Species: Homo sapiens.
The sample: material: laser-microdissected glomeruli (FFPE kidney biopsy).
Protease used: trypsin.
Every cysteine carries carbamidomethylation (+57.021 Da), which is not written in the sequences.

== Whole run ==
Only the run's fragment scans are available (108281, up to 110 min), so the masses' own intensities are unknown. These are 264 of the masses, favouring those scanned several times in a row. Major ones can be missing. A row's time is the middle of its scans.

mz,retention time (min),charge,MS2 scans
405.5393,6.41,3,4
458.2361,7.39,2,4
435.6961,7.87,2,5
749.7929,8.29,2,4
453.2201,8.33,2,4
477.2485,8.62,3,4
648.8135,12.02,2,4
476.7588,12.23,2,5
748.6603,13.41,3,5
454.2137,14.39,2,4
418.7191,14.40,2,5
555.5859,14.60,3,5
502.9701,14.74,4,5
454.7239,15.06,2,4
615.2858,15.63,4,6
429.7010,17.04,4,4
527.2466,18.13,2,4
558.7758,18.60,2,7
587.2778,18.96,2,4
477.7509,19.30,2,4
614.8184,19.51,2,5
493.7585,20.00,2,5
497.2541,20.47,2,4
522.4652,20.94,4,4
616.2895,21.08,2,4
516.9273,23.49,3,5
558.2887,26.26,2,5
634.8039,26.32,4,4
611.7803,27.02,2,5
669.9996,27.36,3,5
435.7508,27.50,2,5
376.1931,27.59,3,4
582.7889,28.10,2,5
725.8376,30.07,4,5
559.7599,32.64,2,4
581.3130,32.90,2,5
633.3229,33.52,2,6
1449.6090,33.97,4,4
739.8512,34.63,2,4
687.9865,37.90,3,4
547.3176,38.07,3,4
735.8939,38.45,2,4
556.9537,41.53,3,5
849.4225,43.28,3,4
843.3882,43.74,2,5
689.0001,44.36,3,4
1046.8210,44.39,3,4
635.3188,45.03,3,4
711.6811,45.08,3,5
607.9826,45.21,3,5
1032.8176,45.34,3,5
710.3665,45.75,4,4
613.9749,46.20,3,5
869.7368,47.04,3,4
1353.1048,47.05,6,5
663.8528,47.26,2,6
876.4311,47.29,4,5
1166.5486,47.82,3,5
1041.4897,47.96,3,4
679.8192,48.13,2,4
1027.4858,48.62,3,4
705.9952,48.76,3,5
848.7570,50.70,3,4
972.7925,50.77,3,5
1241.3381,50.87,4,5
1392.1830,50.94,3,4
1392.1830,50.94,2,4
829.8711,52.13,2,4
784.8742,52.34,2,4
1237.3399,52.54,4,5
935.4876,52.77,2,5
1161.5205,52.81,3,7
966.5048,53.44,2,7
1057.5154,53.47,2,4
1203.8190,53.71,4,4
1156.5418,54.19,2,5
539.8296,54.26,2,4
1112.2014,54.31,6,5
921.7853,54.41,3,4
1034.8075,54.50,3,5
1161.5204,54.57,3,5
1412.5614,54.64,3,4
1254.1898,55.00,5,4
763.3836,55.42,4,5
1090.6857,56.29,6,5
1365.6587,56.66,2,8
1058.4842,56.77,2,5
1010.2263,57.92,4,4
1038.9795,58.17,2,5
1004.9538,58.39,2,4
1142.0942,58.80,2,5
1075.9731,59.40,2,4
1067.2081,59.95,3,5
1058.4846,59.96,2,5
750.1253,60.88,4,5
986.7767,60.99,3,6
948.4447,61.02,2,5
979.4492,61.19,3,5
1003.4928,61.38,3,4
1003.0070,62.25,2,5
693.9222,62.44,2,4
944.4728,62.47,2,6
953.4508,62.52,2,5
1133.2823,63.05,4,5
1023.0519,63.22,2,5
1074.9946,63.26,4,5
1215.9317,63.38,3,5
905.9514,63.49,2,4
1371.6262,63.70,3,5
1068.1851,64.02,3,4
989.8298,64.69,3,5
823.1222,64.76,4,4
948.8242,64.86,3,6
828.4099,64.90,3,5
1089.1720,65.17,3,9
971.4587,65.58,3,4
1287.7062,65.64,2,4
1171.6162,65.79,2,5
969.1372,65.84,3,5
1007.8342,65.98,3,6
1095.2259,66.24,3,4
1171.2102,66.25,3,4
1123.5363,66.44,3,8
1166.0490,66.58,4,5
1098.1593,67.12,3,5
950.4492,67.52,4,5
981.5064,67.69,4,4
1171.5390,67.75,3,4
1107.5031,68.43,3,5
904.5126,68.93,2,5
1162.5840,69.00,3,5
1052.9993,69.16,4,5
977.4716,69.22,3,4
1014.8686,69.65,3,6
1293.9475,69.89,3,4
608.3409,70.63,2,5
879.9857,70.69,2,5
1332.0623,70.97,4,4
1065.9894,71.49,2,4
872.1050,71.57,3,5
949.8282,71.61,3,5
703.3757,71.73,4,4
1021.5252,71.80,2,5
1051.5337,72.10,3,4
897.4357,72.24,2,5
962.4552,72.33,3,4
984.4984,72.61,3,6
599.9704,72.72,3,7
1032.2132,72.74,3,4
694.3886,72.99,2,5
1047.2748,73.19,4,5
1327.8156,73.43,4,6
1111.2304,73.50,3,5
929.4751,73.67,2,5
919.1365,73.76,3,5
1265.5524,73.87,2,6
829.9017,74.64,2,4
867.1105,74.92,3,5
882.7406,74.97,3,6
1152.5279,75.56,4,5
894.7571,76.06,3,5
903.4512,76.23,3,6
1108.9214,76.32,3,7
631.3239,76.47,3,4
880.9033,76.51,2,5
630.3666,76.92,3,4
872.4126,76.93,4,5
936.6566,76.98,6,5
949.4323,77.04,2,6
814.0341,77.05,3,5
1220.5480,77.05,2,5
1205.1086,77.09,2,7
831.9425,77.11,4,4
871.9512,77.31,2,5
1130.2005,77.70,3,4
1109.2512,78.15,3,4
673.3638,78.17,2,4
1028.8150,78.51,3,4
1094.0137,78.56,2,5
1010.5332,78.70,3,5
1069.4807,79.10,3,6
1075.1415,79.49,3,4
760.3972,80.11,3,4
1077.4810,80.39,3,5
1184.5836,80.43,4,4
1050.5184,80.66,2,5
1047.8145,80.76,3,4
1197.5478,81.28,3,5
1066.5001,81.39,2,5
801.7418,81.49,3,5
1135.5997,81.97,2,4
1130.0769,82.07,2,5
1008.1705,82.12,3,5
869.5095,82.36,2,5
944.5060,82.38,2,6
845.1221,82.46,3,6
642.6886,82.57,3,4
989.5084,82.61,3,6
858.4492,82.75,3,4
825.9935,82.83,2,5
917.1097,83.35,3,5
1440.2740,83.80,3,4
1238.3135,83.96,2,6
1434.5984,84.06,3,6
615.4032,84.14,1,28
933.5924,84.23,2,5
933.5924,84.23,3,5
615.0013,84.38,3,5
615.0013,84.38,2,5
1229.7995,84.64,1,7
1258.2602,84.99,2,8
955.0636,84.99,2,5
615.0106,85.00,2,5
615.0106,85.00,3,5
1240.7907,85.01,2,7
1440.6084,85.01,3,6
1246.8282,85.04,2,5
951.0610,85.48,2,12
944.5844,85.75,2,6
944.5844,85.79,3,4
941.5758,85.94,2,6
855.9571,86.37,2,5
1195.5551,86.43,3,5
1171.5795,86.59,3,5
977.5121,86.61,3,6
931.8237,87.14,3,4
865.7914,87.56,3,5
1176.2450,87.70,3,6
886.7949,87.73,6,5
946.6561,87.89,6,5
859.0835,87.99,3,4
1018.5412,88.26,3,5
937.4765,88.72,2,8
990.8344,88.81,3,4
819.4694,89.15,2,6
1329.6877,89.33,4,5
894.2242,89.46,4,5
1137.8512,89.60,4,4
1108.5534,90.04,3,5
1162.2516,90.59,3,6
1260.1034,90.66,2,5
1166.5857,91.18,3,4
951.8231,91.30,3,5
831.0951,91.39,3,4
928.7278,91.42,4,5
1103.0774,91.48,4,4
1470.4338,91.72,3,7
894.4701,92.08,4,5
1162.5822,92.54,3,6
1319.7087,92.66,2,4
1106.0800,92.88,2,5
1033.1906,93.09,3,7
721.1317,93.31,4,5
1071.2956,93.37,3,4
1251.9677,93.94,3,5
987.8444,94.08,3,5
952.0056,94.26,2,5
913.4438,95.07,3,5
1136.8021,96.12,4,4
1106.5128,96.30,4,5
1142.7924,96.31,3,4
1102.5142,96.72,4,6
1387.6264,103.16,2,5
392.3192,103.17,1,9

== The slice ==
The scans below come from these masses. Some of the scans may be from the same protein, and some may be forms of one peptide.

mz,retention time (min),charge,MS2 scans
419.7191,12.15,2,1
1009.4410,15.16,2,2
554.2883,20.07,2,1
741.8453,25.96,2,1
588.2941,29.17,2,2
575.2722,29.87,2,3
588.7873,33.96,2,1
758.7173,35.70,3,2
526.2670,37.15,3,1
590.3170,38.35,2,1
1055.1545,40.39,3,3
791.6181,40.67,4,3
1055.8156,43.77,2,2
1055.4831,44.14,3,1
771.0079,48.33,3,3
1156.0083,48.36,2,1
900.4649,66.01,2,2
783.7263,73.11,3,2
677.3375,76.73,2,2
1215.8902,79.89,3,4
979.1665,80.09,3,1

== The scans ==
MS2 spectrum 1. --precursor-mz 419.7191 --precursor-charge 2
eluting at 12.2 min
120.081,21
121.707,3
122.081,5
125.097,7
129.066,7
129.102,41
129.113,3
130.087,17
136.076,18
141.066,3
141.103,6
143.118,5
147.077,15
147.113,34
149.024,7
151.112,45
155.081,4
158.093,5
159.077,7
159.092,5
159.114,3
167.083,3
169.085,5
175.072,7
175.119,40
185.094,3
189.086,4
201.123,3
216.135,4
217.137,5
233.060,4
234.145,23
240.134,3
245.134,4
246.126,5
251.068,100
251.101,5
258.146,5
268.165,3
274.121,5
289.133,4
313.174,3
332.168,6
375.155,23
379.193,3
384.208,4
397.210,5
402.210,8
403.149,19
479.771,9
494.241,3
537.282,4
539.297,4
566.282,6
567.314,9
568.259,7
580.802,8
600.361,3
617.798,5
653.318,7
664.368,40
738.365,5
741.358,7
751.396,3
Identified fragments: 147.113 = y(1), 234.145 = y(2), 397.210 = y(3), 567.314 = y(5), 664.368 = y(6), 751.396 = y(7), 175.072 = b(2), 129.102 = y(1)-H2O, 130.087 = y(1)-NH3, 216.135 = y(2)-H2O, 147.077 = a(2), 268.165 = int(PGL), 136.076 = immonium Y
Proposed peptides:
* SSPGLYSK, probability 99%

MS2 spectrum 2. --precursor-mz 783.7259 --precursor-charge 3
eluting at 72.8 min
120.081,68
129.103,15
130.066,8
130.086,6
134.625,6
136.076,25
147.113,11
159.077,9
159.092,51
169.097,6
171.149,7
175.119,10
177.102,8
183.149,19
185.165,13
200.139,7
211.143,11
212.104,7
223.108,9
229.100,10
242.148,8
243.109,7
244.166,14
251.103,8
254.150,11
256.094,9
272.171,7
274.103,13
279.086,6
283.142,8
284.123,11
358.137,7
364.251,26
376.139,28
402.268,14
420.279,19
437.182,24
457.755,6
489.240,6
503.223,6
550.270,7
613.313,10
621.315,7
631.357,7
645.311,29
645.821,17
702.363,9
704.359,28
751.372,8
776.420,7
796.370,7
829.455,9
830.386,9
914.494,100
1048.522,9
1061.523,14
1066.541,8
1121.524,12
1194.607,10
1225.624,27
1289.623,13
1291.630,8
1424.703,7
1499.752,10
Identified fragments: 175.119 = y(1), 704.359 = y(6), 914.494 = y(8), 457.755 = y(8)^2, 1061.523 = y(9), 1289.623 = y(11), 645.311 = y(11)^2, 1499.752 = y(13), 251.103 = b(2), 437.182 = b(3), 550.270 = b(4), 621.315 = b(5), 1225.624 = y(11)-CH4SO, 613.313 = y(11)-CH4SO^2, 223.108 = a(2), 376.139 = int(PMM[Oxidation]), 136.076 = immonium Y, 159.092 = immonium W
Proposed peptides:
* SYWLASAAPLPMM[Oxidation]PLSEEAIR, probability 90%
* SYWLASAAPLPM[Oxidation]MPLSEEAIR, probability 5%
The doubt is over which residue is modified.

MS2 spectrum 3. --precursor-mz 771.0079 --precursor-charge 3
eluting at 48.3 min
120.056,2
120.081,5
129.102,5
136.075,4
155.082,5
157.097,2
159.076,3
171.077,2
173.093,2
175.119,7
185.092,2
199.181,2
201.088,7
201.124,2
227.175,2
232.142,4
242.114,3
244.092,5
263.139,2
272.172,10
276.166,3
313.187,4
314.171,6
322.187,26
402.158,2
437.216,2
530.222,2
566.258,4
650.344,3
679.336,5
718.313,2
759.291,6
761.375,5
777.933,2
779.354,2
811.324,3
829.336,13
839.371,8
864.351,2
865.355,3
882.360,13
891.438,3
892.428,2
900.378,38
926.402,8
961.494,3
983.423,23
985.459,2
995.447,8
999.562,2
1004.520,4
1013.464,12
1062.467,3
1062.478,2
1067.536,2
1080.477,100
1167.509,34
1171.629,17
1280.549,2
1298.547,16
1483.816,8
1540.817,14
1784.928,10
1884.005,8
Identified fragments: 175.119 = y(1), 322.187 = y(2), 437.216 = y(3), 566.258 = y(4), 679.336 = y(5), 839.371 = y(6), 926.402 = y(7), 983.423 = y(8), 1080.477 = y(9), 1167.509 = y(10), 1298.547 = y(11), 718.313 = y(21)^3, 159.076 = b(2), 402.158 = b(5), 530.222 = b(6), 829.336 = b(10), 900.378 = b(11), 1013.464 = b(12), 1062.467 = y(9)-H2O, 1280.549 = y(11)-H2O, 995.447 = b(12)-H2O, 155.082 = int(PG), 157.097 = int(SP-CO), 185.092 = int(SP), 242.114 = int(SPG), 244.092 = int(DQ), 313.187 = int(QAL), 120.081 = immonium F
Proposed peptides:
* TGAGDQGGGQALMSPGSCLEDFR, probability 99%

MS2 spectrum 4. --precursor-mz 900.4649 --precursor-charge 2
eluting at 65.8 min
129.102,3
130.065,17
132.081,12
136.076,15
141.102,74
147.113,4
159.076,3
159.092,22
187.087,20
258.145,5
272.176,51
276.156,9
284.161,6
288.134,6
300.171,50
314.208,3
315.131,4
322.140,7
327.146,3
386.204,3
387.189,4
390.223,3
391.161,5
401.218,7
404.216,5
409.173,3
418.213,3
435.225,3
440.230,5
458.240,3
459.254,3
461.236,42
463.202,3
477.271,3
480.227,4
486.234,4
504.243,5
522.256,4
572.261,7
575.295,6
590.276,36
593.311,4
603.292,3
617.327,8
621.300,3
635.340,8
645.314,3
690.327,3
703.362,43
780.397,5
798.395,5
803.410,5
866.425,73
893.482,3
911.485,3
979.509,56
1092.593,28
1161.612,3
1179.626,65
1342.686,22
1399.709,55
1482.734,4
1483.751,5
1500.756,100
Identified fragments: 147.113 = y(1), 276.156 = y(2), 404.216 = y(3), 461.236 = y(4), 590.276 = y(5), 703.362 = y(6), 866.425 = y(7), 979.509 = y(8), 1092.593 = y(9), 1179.626 = y(10), 1342.686 = y(11), 1399.709 = y(12), 1500.756 = y(13), 300.171 = b(2), 401.218 = b(3), 458.240 = b(4), 621.300 = b(5), 129.102 = y(1)-H2O, 258.145 = y(2)-H2O, 386.204 = y(3)-H2O, 387.189 = y(3)-NH3, 1161.612 = y(10)-H2O, 1482.734 = y(13)-H2O, 440.230 = b(4)-H2O, 603.292 = b(5)-H2O, 690.327 = b(6)-H2O, 803.410 = b(7)-H2O, 272.176 = a(2), 593.311 = a(5), 159.076 = int(TG), 288.134 = int(WT), 314.208 = int(SLL), 315.131 = int(EGQ), 322.140 = int(TGY), 409.173 = int(TGYS), 477.271 = int(YSLL), 136.076 = immonium Y, 159.092 = immonium W
Proposed peptides:
* LWTGYSLLYLEGQEK, probability 99%

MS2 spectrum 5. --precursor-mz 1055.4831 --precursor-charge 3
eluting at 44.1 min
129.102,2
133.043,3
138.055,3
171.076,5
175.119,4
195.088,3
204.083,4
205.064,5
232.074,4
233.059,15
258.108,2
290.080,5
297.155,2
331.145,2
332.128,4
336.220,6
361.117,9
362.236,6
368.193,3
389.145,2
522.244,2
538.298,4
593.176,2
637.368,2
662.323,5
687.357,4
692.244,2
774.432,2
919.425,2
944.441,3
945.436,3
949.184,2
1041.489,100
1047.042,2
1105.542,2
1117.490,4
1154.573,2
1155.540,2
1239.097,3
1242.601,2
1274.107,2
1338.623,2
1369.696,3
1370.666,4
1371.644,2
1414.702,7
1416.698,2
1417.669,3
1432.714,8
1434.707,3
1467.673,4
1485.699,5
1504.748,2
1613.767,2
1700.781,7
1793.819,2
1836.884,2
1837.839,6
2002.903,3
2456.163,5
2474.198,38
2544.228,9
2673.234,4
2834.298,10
Identified fragments: 175.119 = y(1), 687.357 = y(5), 944.441 = y(7), 1041.489 = y(8), 1154.573 = y(9), 1370.666 = y(11), 1485.699 = y(12), 1613.767 = y(13), 1700.781 = y(14), 1837.839 = y(15), 919.425 = y(15)^2, 2474.198 = y(22), 2834.298 = y(25), 1417.669 = y(25)^2, 945.436 = y(25)^3, 232.074 = b(2), 331.145 = b(3), 1467.673 = y(12)-H2O, 2456.163 = y(22)-H2O, 133.043 = a(1), 204.083 = a(2), 290.080 = int(CE), 297.155 = int(PAQ), 361.117 = int(CEA), 368.193 = int(APAQ), 538.298 = int(PAQAVA)
Proposed peptides:
* CAVCEAPAQAVAVHSQDQ[Deamidated]SIPPCPQTWR, probability 60%

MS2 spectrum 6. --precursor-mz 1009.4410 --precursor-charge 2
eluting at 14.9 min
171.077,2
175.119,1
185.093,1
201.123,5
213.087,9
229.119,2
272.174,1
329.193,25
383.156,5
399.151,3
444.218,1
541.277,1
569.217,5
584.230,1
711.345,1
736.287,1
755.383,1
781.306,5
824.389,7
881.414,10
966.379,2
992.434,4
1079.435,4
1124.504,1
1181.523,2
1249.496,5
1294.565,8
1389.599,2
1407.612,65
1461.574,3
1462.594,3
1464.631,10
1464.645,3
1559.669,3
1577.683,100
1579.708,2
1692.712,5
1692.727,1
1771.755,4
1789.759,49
Identified fragments: 175.119 = y(1), 272.174 = y(2), 329.193 = y(3), 444.218 = y(4), 541.277 = y(5), 711.345 = y(7), 824.389 = y(8), 881.414 = y(9), 1124.504 = y(11), 1181.523 = y(12), 1294.565 = y(13), 1407.612 = y(14), 1464.631 = y(15), 1577.683 = y(16), 1692.712 = y(17), 1789.759 = y(18), 229.119 = b(2), 992.434 = y(10)-NH3, 1389.599 = y(14)-H2O, 1559.669 = y(16)-H2O, 1771.755 = y(18)-H2O, 201.123 = a(2), 171.077 = int(P[Oxidation]G), 185.093 = int(PD-CO), 213.087 = int(PD), 383.156 = int(PDP[Oxidation]G), 399.151 = int(DP[Oxidation]GP[Oxidation]), 569.217 = int(P[Oxidation]GP[Oxidation]P[Oxidation]GD), 584.230 = int(P[Oxidation]P[Oxidation]GDQG)
Proposed peptides:
* DIPDP[Oxidation]GP[Oxidation]P[Oxidation]GDQGP[Oxidation]P[Oxidation]GPDGPR, probability 75%

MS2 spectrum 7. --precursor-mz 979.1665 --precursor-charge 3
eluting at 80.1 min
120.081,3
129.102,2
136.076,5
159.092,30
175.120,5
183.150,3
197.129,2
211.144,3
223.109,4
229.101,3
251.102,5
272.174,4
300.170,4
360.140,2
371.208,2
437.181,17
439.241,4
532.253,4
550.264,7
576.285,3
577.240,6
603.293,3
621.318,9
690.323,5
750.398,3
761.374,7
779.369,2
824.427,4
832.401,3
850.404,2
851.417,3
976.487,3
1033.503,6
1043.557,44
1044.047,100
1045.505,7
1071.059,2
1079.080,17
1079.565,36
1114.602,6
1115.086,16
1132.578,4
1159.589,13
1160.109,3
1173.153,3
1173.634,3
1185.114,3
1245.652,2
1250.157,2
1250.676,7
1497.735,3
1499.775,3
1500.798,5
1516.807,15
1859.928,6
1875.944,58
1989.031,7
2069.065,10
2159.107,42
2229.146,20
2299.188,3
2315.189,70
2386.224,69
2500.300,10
Relative to scan 2, the neutral mass is about 586.32 Da heavier. The peaks in common include that scan's b(2), b(3), b(4) and y(1). Shifted by that mass: that scan's y(11) to 1875.944 (y(16) here).
Identified fragments: 175.120 = y(1), 1516.807 = y(13), 824.427 = y(14)^2, 1875.944 = y(16), 1989.031 = y(17), 1043.557 = y(18)^2, 1079.080 = y(19)^2, 2386.224 = y(22), 1250.157 = y(23)^2, 251.102 = b(2), 437.181 = b(3), 550.264 = b(4), 779.369 = b(7), 850.404 = b(8), 2315.189 = b(21), 1499.775 = y(13)-NH3, 750.398 = y(13)-NH3^2, 2069.065 = y(18)-NH3, 1185.114 = y(22)-NH3^2, 532.253 = b(4)-H2O, 603.293 = b(5)-H2O, 690.323 = b(6)-H2O, 761.374 = b(7)-H2O, 832.401 = b(8)-H2O, 223.109 = a(2), 183.150 = int(PL-CO), 211.144 = int(PL), 229.101 = int(PM), 272.174 = int(WL-CO), 300.170 = int(WL), 360.140 = int(PMM), 371.208 = int(WLA), 439.241 = int(PLPM), 136.076 = immonium Y, 159.092 = immonium W
Proposed peptides:
* SYWLASAAPLPMMPLSEEAIRPYVSR, probability 90%

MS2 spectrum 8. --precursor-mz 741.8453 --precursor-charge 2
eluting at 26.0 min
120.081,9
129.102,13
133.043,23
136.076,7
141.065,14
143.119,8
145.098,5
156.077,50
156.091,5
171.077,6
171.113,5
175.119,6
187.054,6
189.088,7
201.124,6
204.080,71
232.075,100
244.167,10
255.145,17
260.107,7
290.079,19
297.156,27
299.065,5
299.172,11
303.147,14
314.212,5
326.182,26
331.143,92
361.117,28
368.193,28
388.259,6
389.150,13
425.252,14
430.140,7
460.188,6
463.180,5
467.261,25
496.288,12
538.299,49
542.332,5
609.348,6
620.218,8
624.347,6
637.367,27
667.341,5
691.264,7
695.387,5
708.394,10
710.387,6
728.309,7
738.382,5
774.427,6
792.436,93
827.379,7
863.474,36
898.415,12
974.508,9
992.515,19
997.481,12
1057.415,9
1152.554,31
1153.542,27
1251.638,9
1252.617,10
Identified fragments: 156.077 = y(1), 255.145 = y(2), 326.182 = y(3), 425.252 = y(4), 496.288 = y(5), 624.347 = y(6), 695.387 = y(7), 792.436 = y(8), 863.474 = y(9), 992.515 = y(10), 1152.554 = y(11), 232.075 = b(2), 331.143 = b(3), 620.218 = b(5), 974.508 = y(10)-H2O, 133.043 = a(1), 204.080 = a(2), 303.147 = a(3), 143.119 = int(AV-CO), 171.113 = int(AV), 260.107 = int(VC), 290.079 = int(CE), 297.156 = int(PAQ), 299.172 = int(QAV), 361.117 = int(CEA), 368.193 = int(APAQ), 389.150 = int(VCE), 460.188 = int(AVCE), 467.261 = int(PAQAV), 538.299 = int(PAQAVA)
Proposed peptides:
* CAVCEAPAQAVAVH, probability 99%

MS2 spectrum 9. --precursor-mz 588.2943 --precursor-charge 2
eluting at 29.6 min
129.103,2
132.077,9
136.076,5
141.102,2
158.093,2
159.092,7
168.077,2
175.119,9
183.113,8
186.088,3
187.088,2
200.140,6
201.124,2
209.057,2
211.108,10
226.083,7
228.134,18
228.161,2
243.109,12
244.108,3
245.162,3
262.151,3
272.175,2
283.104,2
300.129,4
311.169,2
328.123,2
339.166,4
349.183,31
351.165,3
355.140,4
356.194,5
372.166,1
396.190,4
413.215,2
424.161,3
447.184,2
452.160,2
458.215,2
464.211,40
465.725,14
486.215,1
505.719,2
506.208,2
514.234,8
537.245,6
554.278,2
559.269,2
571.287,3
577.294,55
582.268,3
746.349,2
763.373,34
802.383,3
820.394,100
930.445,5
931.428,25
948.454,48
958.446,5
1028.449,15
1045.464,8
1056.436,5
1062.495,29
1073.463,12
Identified fragments: 175.119 = y(1), 262.151 = y(2), 349.183 = y(3), 464.211 = y(4), 577.294 = y(5), 763.373 = y(6), 820.394 = y(7), 948.454 = y(8), 1062.495 = y(9), 228.134 = b(2), 356.194 = b(3), 413.215 = b(4), 158.093 = y(1)-NH3, 447.184 = y(4)-NH3, 746.349 = y(6)-NH3, 802.383 = y(7)-H2O, 930.445 = y(8)-H2O, 931.428 = y(8)-NH3, 465.725 = y(8)-H2O^2, 1045.464 = y(9)-NH3, 211.108 = b(2)-NH3, 339.166 = b(3)-NH3, 396.190 = b(4)-NH3, 582.268 = b(5)-NH3, 200.140 = a(2), 186.088 = int(QG), 243.109 = int(NQ), 244.108 = int(GW), 300.129 = int(NQG), 372.166 = int(QGW), 159.092 = immonium W
Proposed peptides:
* INQGWLDSSR, probability 99%

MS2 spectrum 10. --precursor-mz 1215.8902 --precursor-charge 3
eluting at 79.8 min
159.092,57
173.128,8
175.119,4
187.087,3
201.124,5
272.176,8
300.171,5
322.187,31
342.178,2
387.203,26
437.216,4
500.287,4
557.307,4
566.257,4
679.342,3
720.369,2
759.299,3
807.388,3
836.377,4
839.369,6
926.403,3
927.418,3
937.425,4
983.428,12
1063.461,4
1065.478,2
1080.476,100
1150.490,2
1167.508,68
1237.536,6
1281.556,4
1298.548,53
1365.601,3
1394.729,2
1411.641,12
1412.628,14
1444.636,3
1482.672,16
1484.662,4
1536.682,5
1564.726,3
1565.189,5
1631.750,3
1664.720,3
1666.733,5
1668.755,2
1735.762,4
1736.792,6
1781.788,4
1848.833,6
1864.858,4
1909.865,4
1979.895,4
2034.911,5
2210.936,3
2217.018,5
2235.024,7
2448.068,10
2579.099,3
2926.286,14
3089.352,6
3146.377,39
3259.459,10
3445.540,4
Against scan 3, the neutral mass is about 1334.65 Da heavier. The peaks in common include scan 3's y(4), y(5), y(6), y(7), y(8), y(9), y(10) and y(11). Shifted by that mass: scan 3's b(5) to 1736.792 (b(16) here), b(6) to 1864.858 (b(17) here), b(11) to 2235.024 (b(22) here).
Identified fragments: 175.119 = y(1), 322.187 = y(2), 437.216 = y(3), 566.257 = y(4), 679.342 = y(5), 839.369 = y(6), 926.403 = y(7), 983.428 = y(8), 1080.476 = y(9), 1167.508 = y(10), 1298.548 = y(11), 1411.641 = y(12), 1482.672 = y(13), 1781.788 = y(17), 1909.865 = y(18), 2448.068 = y(24), 2579.099 = y(25), 2926.286 = y(28), 3089.352 = y(29), 3146.377 = y(30), 3259.459 = y(31), 3445.540 = y(32), 201.124 = b(2), 387.203 = b(3), 500.287 = b(4), 557.307 = b(5), 720.369 = b(6), 1736.792 = b(16), 1864.858 = b(17), 2235.024 = b(22), 1063.461 = y(9)-NH3, 1150.490 = y(10)-NH3, 1281.556 = y(25)-NH3^2, 1536.682 = y(29)-NH3^2, 1565.189 = y(30)-NH3^2, 2217.018 = b(22)-H2O, 173.128 = a(2), 272.176 = int(LW-CO), 300.171 = int(LW), 159.092 = immonium W
Proposed peptides:
* SLWIGYSFLMHTGAGDQGGGQALMSPGSCLEDFR, probability 99%

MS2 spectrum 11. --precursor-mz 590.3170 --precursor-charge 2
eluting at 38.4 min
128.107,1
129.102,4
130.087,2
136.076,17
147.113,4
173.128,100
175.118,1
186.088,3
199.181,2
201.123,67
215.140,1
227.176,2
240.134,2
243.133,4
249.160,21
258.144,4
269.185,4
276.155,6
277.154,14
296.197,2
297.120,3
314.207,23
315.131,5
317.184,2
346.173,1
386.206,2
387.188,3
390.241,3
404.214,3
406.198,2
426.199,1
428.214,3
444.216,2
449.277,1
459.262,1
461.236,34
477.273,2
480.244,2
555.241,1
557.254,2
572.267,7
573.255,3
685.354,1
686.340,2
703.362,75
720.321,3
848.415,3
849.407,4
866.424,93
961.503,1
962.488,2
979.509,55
Relative to scan 4, this peptide measures about 620.30 Da lighter. Recurring here: scan 4's y(1), y(2), y(3), y(4), y(6), y(7) and y(8).
Identified fragments: 147.113 = y(1), 276.155 = y(2), 404.214 = y(3), 461.236 = y(4), 703.362 = y(6), 866.424 = y(7), 979.509 = y(8), 201.123 = b(2), 314.207 = b(3), 477.273 = b(4), 129.102 = y(1)-H2O, 130.087 = y(1)-NH3, 258.144 = y(2)-H2O, 386.206 = y(3)-H2O, 387.188 = y(3)-NH3, 572.267 = y(5)-H2O, 573.255 = y(5)-NH3, 685.354 = y(6)-H2O, 686.340 = y(6)-NH3, 848.415 = y(7)-H2O, 849.407 = y(7)-NH3, 961.503 = y(8)-H2O, 962.488 = y(8)-NH3, 296.197 = b(3)-H2O, 459.262 = b(4)-H2O, 173.128 = a(2), 449.277 = a(4), 186.088 = int(GQ), 199.181 = int(LL-CO), 215.140 = int(LE-CO), 227.176 = int(LL), 243.133 = int(LE), 249.160 = int(LY-CO), 277.154 = int(LY), 297.120 = int(EGQ-H2O), 315.131 = int(EGQ), 390.241 = int(LLY), 406.198 = int(YLE), 428.214 = int(LEGQ), 136.076 = immonium Y
Proposed peptides:
* SLLYLEGQEK, probability 99%

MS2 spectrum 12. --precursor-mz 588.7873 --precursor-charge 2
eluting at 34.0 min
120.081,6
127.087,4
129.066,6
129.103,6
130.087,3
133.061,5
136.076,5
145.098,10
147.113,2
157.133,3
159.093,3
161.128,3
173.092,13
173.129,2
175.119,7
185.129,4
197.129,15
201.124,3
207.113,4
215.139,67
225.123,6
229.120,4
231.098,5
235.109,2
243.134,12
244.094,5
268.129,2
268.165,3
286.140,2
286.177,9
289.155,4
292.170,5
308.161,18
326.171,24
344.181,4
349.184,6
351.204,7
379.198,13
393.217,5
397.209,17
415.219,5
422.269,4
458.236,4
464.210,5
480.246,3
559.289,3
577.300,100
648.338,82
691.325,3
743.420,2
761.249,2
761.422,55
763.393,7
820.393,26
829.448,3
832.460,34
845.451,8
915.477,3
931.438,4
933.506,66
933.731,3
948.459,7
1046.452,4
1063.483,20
Against scan 9, this peptide measures about 0.99 Da heavier. Recurring here: that scan's y(1), y(3), y(4), y(5), y(7) and y(8). Shifted by that mass: that scan's b(2) to 229.120, y(9) to 1063.483.
Identified fragments: 175.119 = y(1), 349.184 = y(3), 464.210 = y(4), 577.300 = y(5), 289.155 = y(5)^2, 820.393 = y(7), 948.459 = y(8), 1063.483 = y(9), 229.120 = b(2), 559.289 = y(5)-H2O, 931.438 = y(8)-NH3, 1046.452 = y(9)-NH3, 201.124 = a(2), 159.093 = immonium W
Proposed peptides:
* IN[Deamidated]QGWLDSSR, probability 99%

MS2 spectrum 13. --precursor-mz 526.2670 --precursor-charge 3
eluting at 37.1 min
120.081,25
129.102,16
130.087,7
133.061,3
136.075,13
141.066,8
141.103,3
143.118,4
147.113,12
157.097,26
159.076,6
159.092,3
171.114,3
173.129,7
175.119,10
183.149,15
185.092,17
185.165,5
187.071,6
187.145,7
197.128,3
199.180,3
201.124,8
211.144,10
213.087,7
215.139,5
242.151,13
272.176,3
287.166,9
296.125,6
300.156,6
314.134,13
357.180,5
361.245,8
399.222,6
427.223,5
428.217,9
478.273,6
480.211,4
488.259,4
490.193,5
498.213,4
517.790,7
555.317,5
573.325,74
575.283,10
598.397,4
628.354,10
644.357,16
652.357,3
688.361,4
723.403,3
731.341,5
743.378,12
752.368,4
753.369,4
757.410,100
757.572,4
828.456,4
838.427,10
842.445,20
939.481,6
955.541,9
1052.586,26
Identified fragments: 147.113 = y(1), 361.245 = y(3), 573.325 = y(5), 287.166 = y(5)^2, 644.357 = y(6), 757.410 = y(7), 187.071 = b(2), 300.156 = b(3), 428.217 = b(4), 575.283 = b(5), 129.102 = y(1)-H2O, 130.087 = y(1)-NH3, 555.317 = y(5)-H2O, 731.341 = b(7)-H2O, 159.076 = a(2), 157.097 = int(AP[Oxidation]-CO), 185.092 = int(AP[Oxidation]), 187.145 = int(TL-CO), 197.128 = int(TL-H2O), 213.087 = int(PD), 215.139 = int(TL), 242.151 = int(LQ), 296.125 = int(PDT-H2O), 314.134 = int(PDT), 357.180 = int(DLQ), 120.081 = immonium F
Proposed peptides:
* ADLQFSSAP[Oxidation]APDTLK, probability 90%

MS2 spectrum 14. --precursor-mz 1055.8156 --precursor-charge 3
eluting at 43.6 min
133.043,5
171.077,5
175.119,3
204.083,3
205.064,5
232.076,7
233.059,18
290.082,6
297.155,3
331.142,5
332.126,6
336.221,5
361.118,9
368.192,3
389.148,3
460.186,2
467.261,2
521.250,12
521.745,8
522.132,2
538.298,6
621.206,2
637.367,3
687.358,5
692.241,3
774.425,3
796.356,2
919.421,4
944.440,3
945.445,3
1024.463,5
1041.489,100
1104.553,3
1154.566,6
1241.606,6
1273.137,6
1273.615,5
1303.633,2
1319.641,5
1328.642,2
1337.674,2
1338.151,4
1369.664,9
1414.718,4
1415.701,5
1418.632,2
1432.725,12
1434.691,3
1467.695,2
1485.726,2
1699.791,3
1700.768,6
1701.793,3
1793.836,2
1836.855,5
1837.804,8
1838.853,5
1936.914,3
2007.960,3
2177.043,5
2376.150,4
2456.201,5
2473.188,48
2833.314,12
Identified fragments: 175.119 = y(1), 687.358 = y(5), 944.440 = y(7), 1041.489 = y(8), 521.250 = y(8)^2, 1154.566 = y(9), 1241.606 = y(10), 1369.664 = y(11), 1700.768 = y(14), 1837.804 = y(15), 919.421 = y(15)^2, 1936.914 = y(16), 2007.960 = y(17), 1273.137 = y(23)^2, 232.076 = b(2), 331.142 = b(3), 1024.463 = y(8)-NH3, 1467.695 = y(12)-NH3, 2456.201 = y(22)-H2O, 1328.642 = y(24)-H2O^2, 133.043 = a(1), 204.083 = a(2), 290.082 = int(CE), 297.155 = int(PAQ), 361.118 = int(CEA), 368.192 = int(APAQ), 389.148 = int(VCE), 460.186 = int(AVCE), 467.261 = int(PAQAV), 538.298 = int(PAQAVA), 945.445 = y(7) M+1
Proposed peptides:
* CAVCEAPAQAVAVHSQ[Deamidated]DQSIPPCPQTWR at M+1, probability 20%
* CAVCEAPAQ[Deamidated]AVAVHSQ[Deamidated]DQSIPPCPQTWR, probability 15%
Deamidation and a 13C precursor both add about 1 Da.

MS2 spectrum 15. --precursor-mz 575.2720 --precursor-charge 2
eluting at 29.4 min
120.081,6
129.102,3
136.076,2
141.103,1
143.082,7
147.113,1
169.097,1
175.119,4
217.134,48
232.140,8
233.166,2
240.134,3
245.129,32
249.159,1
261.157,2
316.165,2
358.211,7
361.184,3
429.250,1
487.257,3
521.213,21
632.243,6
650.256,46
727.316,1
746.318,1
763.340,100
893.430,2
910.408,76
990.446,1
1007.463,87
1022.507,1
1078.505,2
Identified fragments: 175.119 = y(1), 232.140 = y(2), 361.184 = y(3), 521.213 = y(4), 650.256 = y(5), 763.340 = y(6), 910.408 = y(7), 1007.463 = y(8), 1078.505 = y(9), 143.082 = b(2), 240.134 = b(3), 632.243 = y(5)-H2O, 746.318 = y(6)-NH3, 141.103 = int(AP-CO), 169.097 = int(AP), 217.134 = int(PF-CO), 245.129 = int(PF), 316.165 = int(APF), 358.211 = int(PFL), 429.250 = int(APFL), 487.257 = int(PFLE), 120.081 = immonium F
Proposed peptides:
* AAPFLECQ[Deamidated]GR, probability 99%

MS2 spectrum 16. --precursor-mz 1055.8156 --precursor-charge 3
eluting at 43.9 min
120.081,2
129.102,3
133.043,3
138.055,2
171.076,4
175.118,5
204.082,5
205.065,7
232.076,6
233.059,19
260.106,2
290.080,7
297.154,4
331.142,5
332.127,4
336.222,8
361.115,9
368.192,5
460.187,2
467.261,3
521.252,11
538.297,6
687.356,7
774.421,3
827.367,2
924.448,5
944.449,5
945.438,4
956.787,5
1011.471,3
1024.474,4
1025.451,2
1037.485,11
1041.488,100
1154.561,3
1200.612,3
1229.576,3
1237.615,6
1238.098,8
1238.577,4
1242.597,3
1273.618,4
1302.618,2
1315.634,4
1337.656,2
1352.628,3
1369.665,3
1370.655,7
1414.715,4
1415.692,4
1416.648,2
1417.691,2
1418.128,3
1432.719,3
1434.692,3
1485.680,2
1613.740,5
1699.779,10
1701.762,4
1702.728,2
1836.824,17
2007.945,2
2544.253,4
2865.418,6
Identified fragments: 175.118 = y(1), 687.356 = y(5), 944.449 = y(7), 1041.488 = y(8), 521.252 = y(8)^2, 1154.561 = y(9), 1370.655 = y(11), 1485.680 = y(12), 1613.740 = y(13), 2007.945 = y(17), 1237.615 = y(22)^2, 1337.656 = y(24)^2, 945.438 = y(25)^3, 232.076 = b(2), 331.142 = b(3), 1024.474 = y(8)-NH3, 1352.628 = y(11)-H2O, 133.043 = a(1), 204.082 = a(2), 260.106 = int(VC), 290.080 = int(CE), 297.154 = int(PAQ), 368.192 = int(APAQ), 460.187 = int(AVCE), 467.261 = int(PAQAV), 538.297 = int(PAQAVA)
Proposed peptides:
* CAVCEAPAQAVAVHSQDQ[Deamidated]SIPPCPQTWR at M+1, probability 35%
* CAVCEAPAQ[Deamidated]AVAVHSQDQ[Deamidated]SIPPCPQTWR, probability 35%
* CAVCEAPAQAVAVHSQ[Deamidated]DQ[Deamidated]SIPPCPQTWR, probability 10%

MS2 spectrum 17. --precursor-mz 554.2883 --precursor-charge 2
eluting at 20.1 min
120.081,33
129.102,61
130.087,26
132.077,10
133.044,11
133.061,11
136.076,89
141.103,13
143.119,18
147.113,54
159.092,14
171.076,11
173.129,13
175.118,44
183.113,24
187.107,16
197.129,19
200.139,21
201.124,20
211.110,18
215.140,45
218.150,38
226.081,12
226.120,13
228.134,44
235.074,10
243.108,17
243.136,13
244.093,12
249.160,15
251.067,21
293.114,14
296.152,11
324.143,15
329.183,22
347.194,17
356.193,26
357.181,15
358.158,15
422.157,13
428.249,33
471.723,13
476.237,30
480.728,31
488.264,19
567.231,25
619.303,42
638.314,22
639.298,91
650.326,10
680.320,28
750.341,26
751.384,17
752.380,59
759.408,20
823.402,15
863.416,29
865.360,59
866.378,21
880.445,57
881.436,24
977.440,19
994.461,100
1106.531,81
Identified fragments: 147.113 = y(1), 218.150 = y(2), 347.194 = y(3), 476.237 = y(4), 639.298 = y(5), 752.380 = y(6), 880.445 = y(7), 228.134 = b(2), 356.193 = b(3), 129.102 = y(1)-H2O, 130.087 = y(1)-NH3, 201.124 = y(2)-NH3, 329.183 = y(3)-H2O, 863.416 = y(7)-NH3, 211.110 = b(2)-NH3, 200.139 = a(2), 422.157 = int(YEQ[Deamidated]), 136.076 = immonium Y
Proposed peptides:
* INQLYEQ[Deamidated]AK, probability 99%

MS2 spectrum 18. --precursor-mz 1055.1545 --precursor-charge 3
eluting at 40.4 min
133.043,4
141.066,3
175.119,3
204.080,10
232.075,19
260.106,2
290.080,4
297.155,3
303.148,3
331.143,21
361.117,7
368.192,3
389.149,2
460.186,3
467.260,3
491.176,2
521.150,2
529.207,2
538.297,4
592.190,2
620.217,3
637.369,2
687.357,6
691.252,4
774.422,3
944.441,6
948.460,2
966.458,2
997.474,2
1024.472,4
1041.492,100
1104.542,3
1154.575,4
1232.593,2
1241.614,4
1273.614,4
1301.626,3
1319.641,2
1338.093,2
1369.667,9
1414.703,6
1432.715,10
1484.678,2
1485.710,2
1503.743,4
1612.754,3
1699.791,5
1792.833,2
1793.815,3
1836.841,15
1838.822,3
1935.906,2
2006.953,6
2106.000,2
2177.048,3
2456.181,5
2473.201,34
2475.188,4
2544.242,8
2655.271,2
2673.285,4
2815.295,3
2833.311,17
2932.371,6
Compared with scan 8, this peptide measures about 1680.77 Da heavier. Recurring here: scan 8's b(2), b(3) and b(5). Moved by the same mass: that scan's y(1) to 1836.841 (y(15) here), y(2) to 1935.906 (y(16) here), y(3) to 2006.953 (y(17) here), y(4) to 2106.000 (y(18) here), y(5) to 2177.048 (y(19) here).
Identified fragments: 175.119 = y(1), 687.357 = y(5), 944.441 = y(7), 1041.492 = y(8), 1154.575 = y(9), 1241.614 = y(10), 1369.667 = y(11), 1612.754 = y(13), 1699.791 = y(14), 1836.841 = y(15), 1935.906 = y(16), 2006.953 = y(17), 2106.000 = y(18), 2177.048 = y(19), 2473.201 = y(22), 2544.242 = y(23), 2673.285 = y(24), 2833.311 = y(25), 2932.371 = y(26), 232.075 = b(2), 331.143 = b(3), 491.176 = b(4), 620.217 = b(5), 691.252 = b(6), 1024.472 = y(8)-NH3, 2456.181 = y(22)-NH3, 2655.271 = y(24)-H2O, 2815.295 = y(25)-H2O, 133.043 = a(1), 204.080 = a(2), 303.148 = a(3), 260.106 = int(VC), 290.080 = int(CE), 297.155 = int(PAQ), 361.117 = int(CEA), 368.192 = int(APAQ), 389.149 = int(VCE), 460.186 = int(AVCE), 467.260 = int(PAQAV), 538.297 = int(PAQAVA)
Proposed peptides:
* CAVCEAPAQAVAVHSQDQSIPPCPQTWR, probability 99%

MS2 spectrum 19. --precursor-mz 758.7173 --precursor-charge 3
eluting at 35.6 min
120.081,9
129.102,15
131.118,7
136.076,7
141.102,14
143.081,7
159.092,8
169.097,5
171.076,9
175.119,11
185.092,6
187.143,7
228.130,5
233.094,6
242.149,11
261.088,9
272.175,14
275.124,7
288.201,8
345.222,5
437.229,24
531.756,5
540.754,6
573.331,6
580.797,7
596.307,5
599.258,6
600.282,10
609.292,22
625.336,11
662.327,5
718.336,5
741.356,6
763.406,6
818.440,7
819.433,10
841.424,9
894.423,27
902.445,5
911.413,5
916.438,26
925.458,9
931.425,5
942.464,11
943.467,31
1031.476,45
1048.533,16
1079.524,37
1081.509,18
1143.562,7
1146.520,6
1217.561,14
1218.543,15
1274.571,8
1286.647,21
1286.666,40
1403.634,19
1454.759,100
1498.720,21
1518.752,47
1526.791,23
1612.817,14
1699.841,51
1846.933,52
Identified fragments: no ion series assigned
Proposed peptides: none found

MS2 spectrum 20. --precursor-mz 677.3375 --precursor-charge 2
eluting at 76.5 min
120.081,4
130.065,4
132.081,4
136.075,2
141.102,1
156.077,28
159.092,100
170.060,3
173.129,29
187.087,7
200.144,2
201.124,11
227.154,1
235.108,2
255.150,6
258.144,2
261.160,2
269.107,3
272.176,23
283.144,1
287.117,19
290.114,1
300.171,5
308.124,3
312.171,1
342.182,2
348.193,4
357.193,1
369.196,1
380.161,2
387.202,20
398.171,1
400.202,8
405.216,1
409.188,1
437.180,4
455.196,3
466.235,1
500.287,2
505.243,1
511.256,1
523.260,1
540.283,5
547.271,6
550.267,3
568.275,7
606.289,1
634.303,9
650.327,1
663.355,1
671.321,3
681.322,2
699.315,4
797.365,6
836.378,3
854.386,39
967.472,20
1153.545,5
Against scan 10, the neutral mass is about 2291.99 Da lighter. Recurring here: that scan's b(2), b(3) and b(4). Moved by the same mass: scan 10's y(24) to 156.077 (y(1) here), y(25) to 287.117 (y(2) here), y(28) to 634.303 (y(5) here), y(29) to 797.365 (y(6) here), y(30) to 854.386 (y(7) here).
Identified fragments: 156.077 = y(1), 287.117 = y(2), 400.202 = y(3), 547.271 = y(4), 634.303 = y(5), 797.365 = y(6), 854.386 = y(7), 967.472 = y(8), 1153.545 = y(9), 201.124 = b(2), 387.202 = b(3), 500.287 = b(4), 269.107 = y(2)-H2O, 836.378 = y(7)-H2O, 568.275 = y(9)-H2O^2, 369.196 = b(3)-H2O, 173.129 = a(2), 235.108 = int(SF), 261.160 = int(FL), 272.176 = int(LW-CO), 290.114 = int(GYS-H2O), 300.171 = int(LW), 308.124 = int(GYS), 348.193 = int(SFL), 357.193 = int(WIG), 380.161 = int(YSF-H2O), 398.171 = int(YSF), 455.196 = int(GYSF), 511.256 = int(YSFL), 120.081 = immonium F, 136.075 = immonium Y, 159.092 = immonium W
Proposed peptides:
* SLWIGYSFLMH, probability 99%

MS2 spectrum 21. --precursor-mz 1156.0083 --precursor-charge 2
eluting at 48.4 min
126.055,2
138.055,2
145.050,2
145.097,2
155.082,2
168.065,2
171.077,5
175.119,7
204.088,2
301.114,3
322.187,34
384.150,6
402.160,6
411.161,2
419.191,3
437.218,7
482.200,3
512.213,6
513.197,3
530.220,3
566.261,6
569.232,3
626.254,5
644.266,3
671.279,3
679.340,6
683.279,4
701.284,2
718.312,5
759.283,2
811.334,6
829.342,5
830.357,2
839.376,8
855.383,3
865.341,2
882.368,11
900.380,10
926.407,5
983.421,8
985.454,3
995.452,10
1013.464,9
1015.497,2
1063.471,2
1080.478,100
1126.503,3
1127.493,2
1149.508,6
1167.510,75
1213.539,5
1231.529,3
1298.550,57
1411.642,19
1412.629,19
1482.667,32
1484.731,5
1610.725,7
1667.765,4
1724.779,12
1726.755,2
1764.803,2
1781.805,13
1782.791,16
The same neutral mass as scan 3, at another charge and at about the same time. Shared peaks include scan 3's y(4), y(5), y(6), y(7), y(8), y(9), y(10) and y(11).
Identified fragments: 175.119 = y(1), 322.187 = y(2), 437.218 = y(3), 566.261 = y(4), 679.340 = y(5), 839.376 = y(6), 926.407 = y(7), 983.421 = y(8), 1080.478 = y(9), 1167.510 = y(10), 1298.550 = y(11), 1411.642 = y(12), 1482.667 = y(13), 1610.725 = y(14), 1667.765 = y(15), 1724.779 = y(16), 1781.805 = y(17), 402.160 = b(5), 530.220 = b(6), 644.266 = b(8), 701.284 = b(9), 829.342 = b(10), 900.380 = b(11), 1013.464 = b(12), 1231.529 = b(14), 1063.471 = y(9)-NH3, 1149.508 = y(10)-H2O, 384.150 = b(5)-H2O, 512.213 = b(6)-H2O, 513.197 = b(6)-NH3, 569.232 = b(7)-H2O, 626.254 = b(8)-H2O, 683.279 = b(9)-H2O, 811.334 = b(10)-H2O, 882.368 = b(11)-H2O, 995.452 = b(12)-H2O, 1126.503 = b(13)-H2O, 1127.493 = b(13)-NH3, 1213.539 = b(14)-H2O, 155.082 = int(PG), 301.114 = int(GDQ)
Proposed peptides:
* TGAGDQGGGQALMSPGSCLEDFR, probability 99%

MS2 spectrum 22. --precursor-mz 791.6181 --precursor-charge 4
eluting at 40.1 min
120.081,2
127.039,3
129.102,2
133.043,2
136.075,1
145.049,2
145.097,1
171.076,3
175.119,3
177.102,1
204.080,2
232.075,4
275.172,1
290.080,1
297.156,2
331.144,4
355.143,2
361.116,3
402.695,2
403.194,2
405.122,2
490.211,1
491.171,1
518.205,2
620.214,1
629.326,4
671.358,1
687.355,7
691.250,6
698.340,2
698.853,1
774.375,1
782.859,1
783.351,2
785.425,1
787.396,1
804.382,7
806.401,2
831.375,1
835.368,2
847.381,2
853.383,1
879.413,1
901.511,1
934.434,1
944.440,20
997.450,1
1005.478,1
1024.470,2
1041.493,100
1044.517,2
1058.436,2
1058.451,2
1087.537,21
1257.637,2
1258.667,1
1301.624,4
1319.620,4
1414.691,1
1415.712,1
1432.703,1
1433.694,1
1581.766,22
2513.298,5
The same neutral mass as scan 18, in a different charge state and at about the same time. Recurring here: scan 18's b(3), b(4), b(5), b(6), y(1), y(5), y(7) and y(8).
Identified fragments: 175.119 = y(1), 687.355 = y(5), 847.381 = y(6), 944.440 = y(7), 1041.493 = y(8), 232.075 = b(2), 331.144 = b(3), 491.171 = b(4), 620.214 = b(5), 691.250 = b(6), 1058.436 = b(10), 1024.470 = y(8)-NH3, 1044.517 = y(18)-H2O^2, 831.375 = b(16)-H2O^2, 133.043 = a(1), 204.080 = a(2), 290.080 = int(CE), 297.156 = int(PAQ), 355.143 = int(PPC), 361.116 = int(CEA)
Proposed peptides:
* CAVCEAPAQAVAVHSQDQSIPPCPQTWR, probability 90%

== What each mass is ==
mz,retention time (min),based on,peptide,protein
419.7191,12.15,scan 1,SSPGLYSK,FERMT2
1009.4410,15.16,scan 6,DIPDP[Oxidation]GP[Oxidation]P[Oxidation]GDQGP[Oxidation]P[Oxidation]GPDGPR (uncertain),"COL4A4, if the peptide is right"
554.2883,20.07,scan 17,INQLYEQ[Deamidated]AK,FERMT2
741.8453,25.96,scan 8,CAVCEAPAQAVAVH,COL4A4
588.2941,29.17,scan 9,INQGWLDSSR,FERMT2
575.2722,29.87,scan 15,AAPFLECQ[Deamidated]GR,COL4A4
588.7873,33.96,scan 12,IN[Deamidated]QGWLDSSR,FERMT2
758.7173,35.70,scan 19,unknown,-
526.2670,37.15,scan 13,ADLQFSSAP[Oxidation]APDTLK,COL4A4
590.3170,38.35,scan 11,SLLYLEGQEK,COL4A4
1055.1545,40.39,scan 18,CAVCEAPAQAVAVHSQDQSIPPCPQTWR,COL4A4
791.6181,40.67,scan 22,CAVCEAPAQAVAVHSQDQSIPPCPQTWR,COL4A4
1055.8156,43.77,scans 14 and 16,CAVCEAPAQAVAVHSQDQ[Deamidated]SIPPCPQTWR at M+1 (only a guess),"COL4A4, if the peptide is right"
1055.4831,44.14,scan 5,CAVCEAPAQAVAVHSQDQ[Deamidated]SIPPCPQTWR (uncertain),"COL4A4, if the peptide is right"
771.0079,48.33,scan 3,TGAGDQGGGQALMSPGSCLEDFR,COL4A4
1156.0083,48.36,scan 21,TGAGDQGGGQALMSPGSCLEDFR,COL4A4
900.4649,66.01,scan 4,LWTGYSLLYLEGQEK,COL4A4
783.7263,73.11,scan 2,SYWLASAAPLPMM[Oxidation]PLSEEAIR (site uncertain),COL4A4
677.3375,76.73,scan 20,SLWIGYSFLMH,COL4A4 (or a close relative)
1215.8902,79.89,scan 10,SLWIGYSFLMHTGAGDQGGGQALMSPGSCLEDFR,COL4A4
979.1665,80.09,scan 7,SYWLASAAPLPMMPLSEEAIRPYVSR,COL4A4

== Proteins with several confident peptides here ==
- Scans 1, 9, 12 and 17: 3 peptides of Fermitin family homolog 2 (FERMT2, Q96AC1). These scans cover residues 180-187, 248-257 and 291-299 of its 680 residues.
- Scans 2, 3, 4, 7, 8, 10, 11, 13, 15, 18, 20, 21 and 22: 11 peptides of Collagen alpha-4(IV) chain (COL4A4, P53420). These scans cover residues 1487-1501, 1540-1637 and 1657-1671 of its 1690 residues. 1 of the peptides could also come from a close relative. Scans 5, 6, 14 and 16 may belong here too.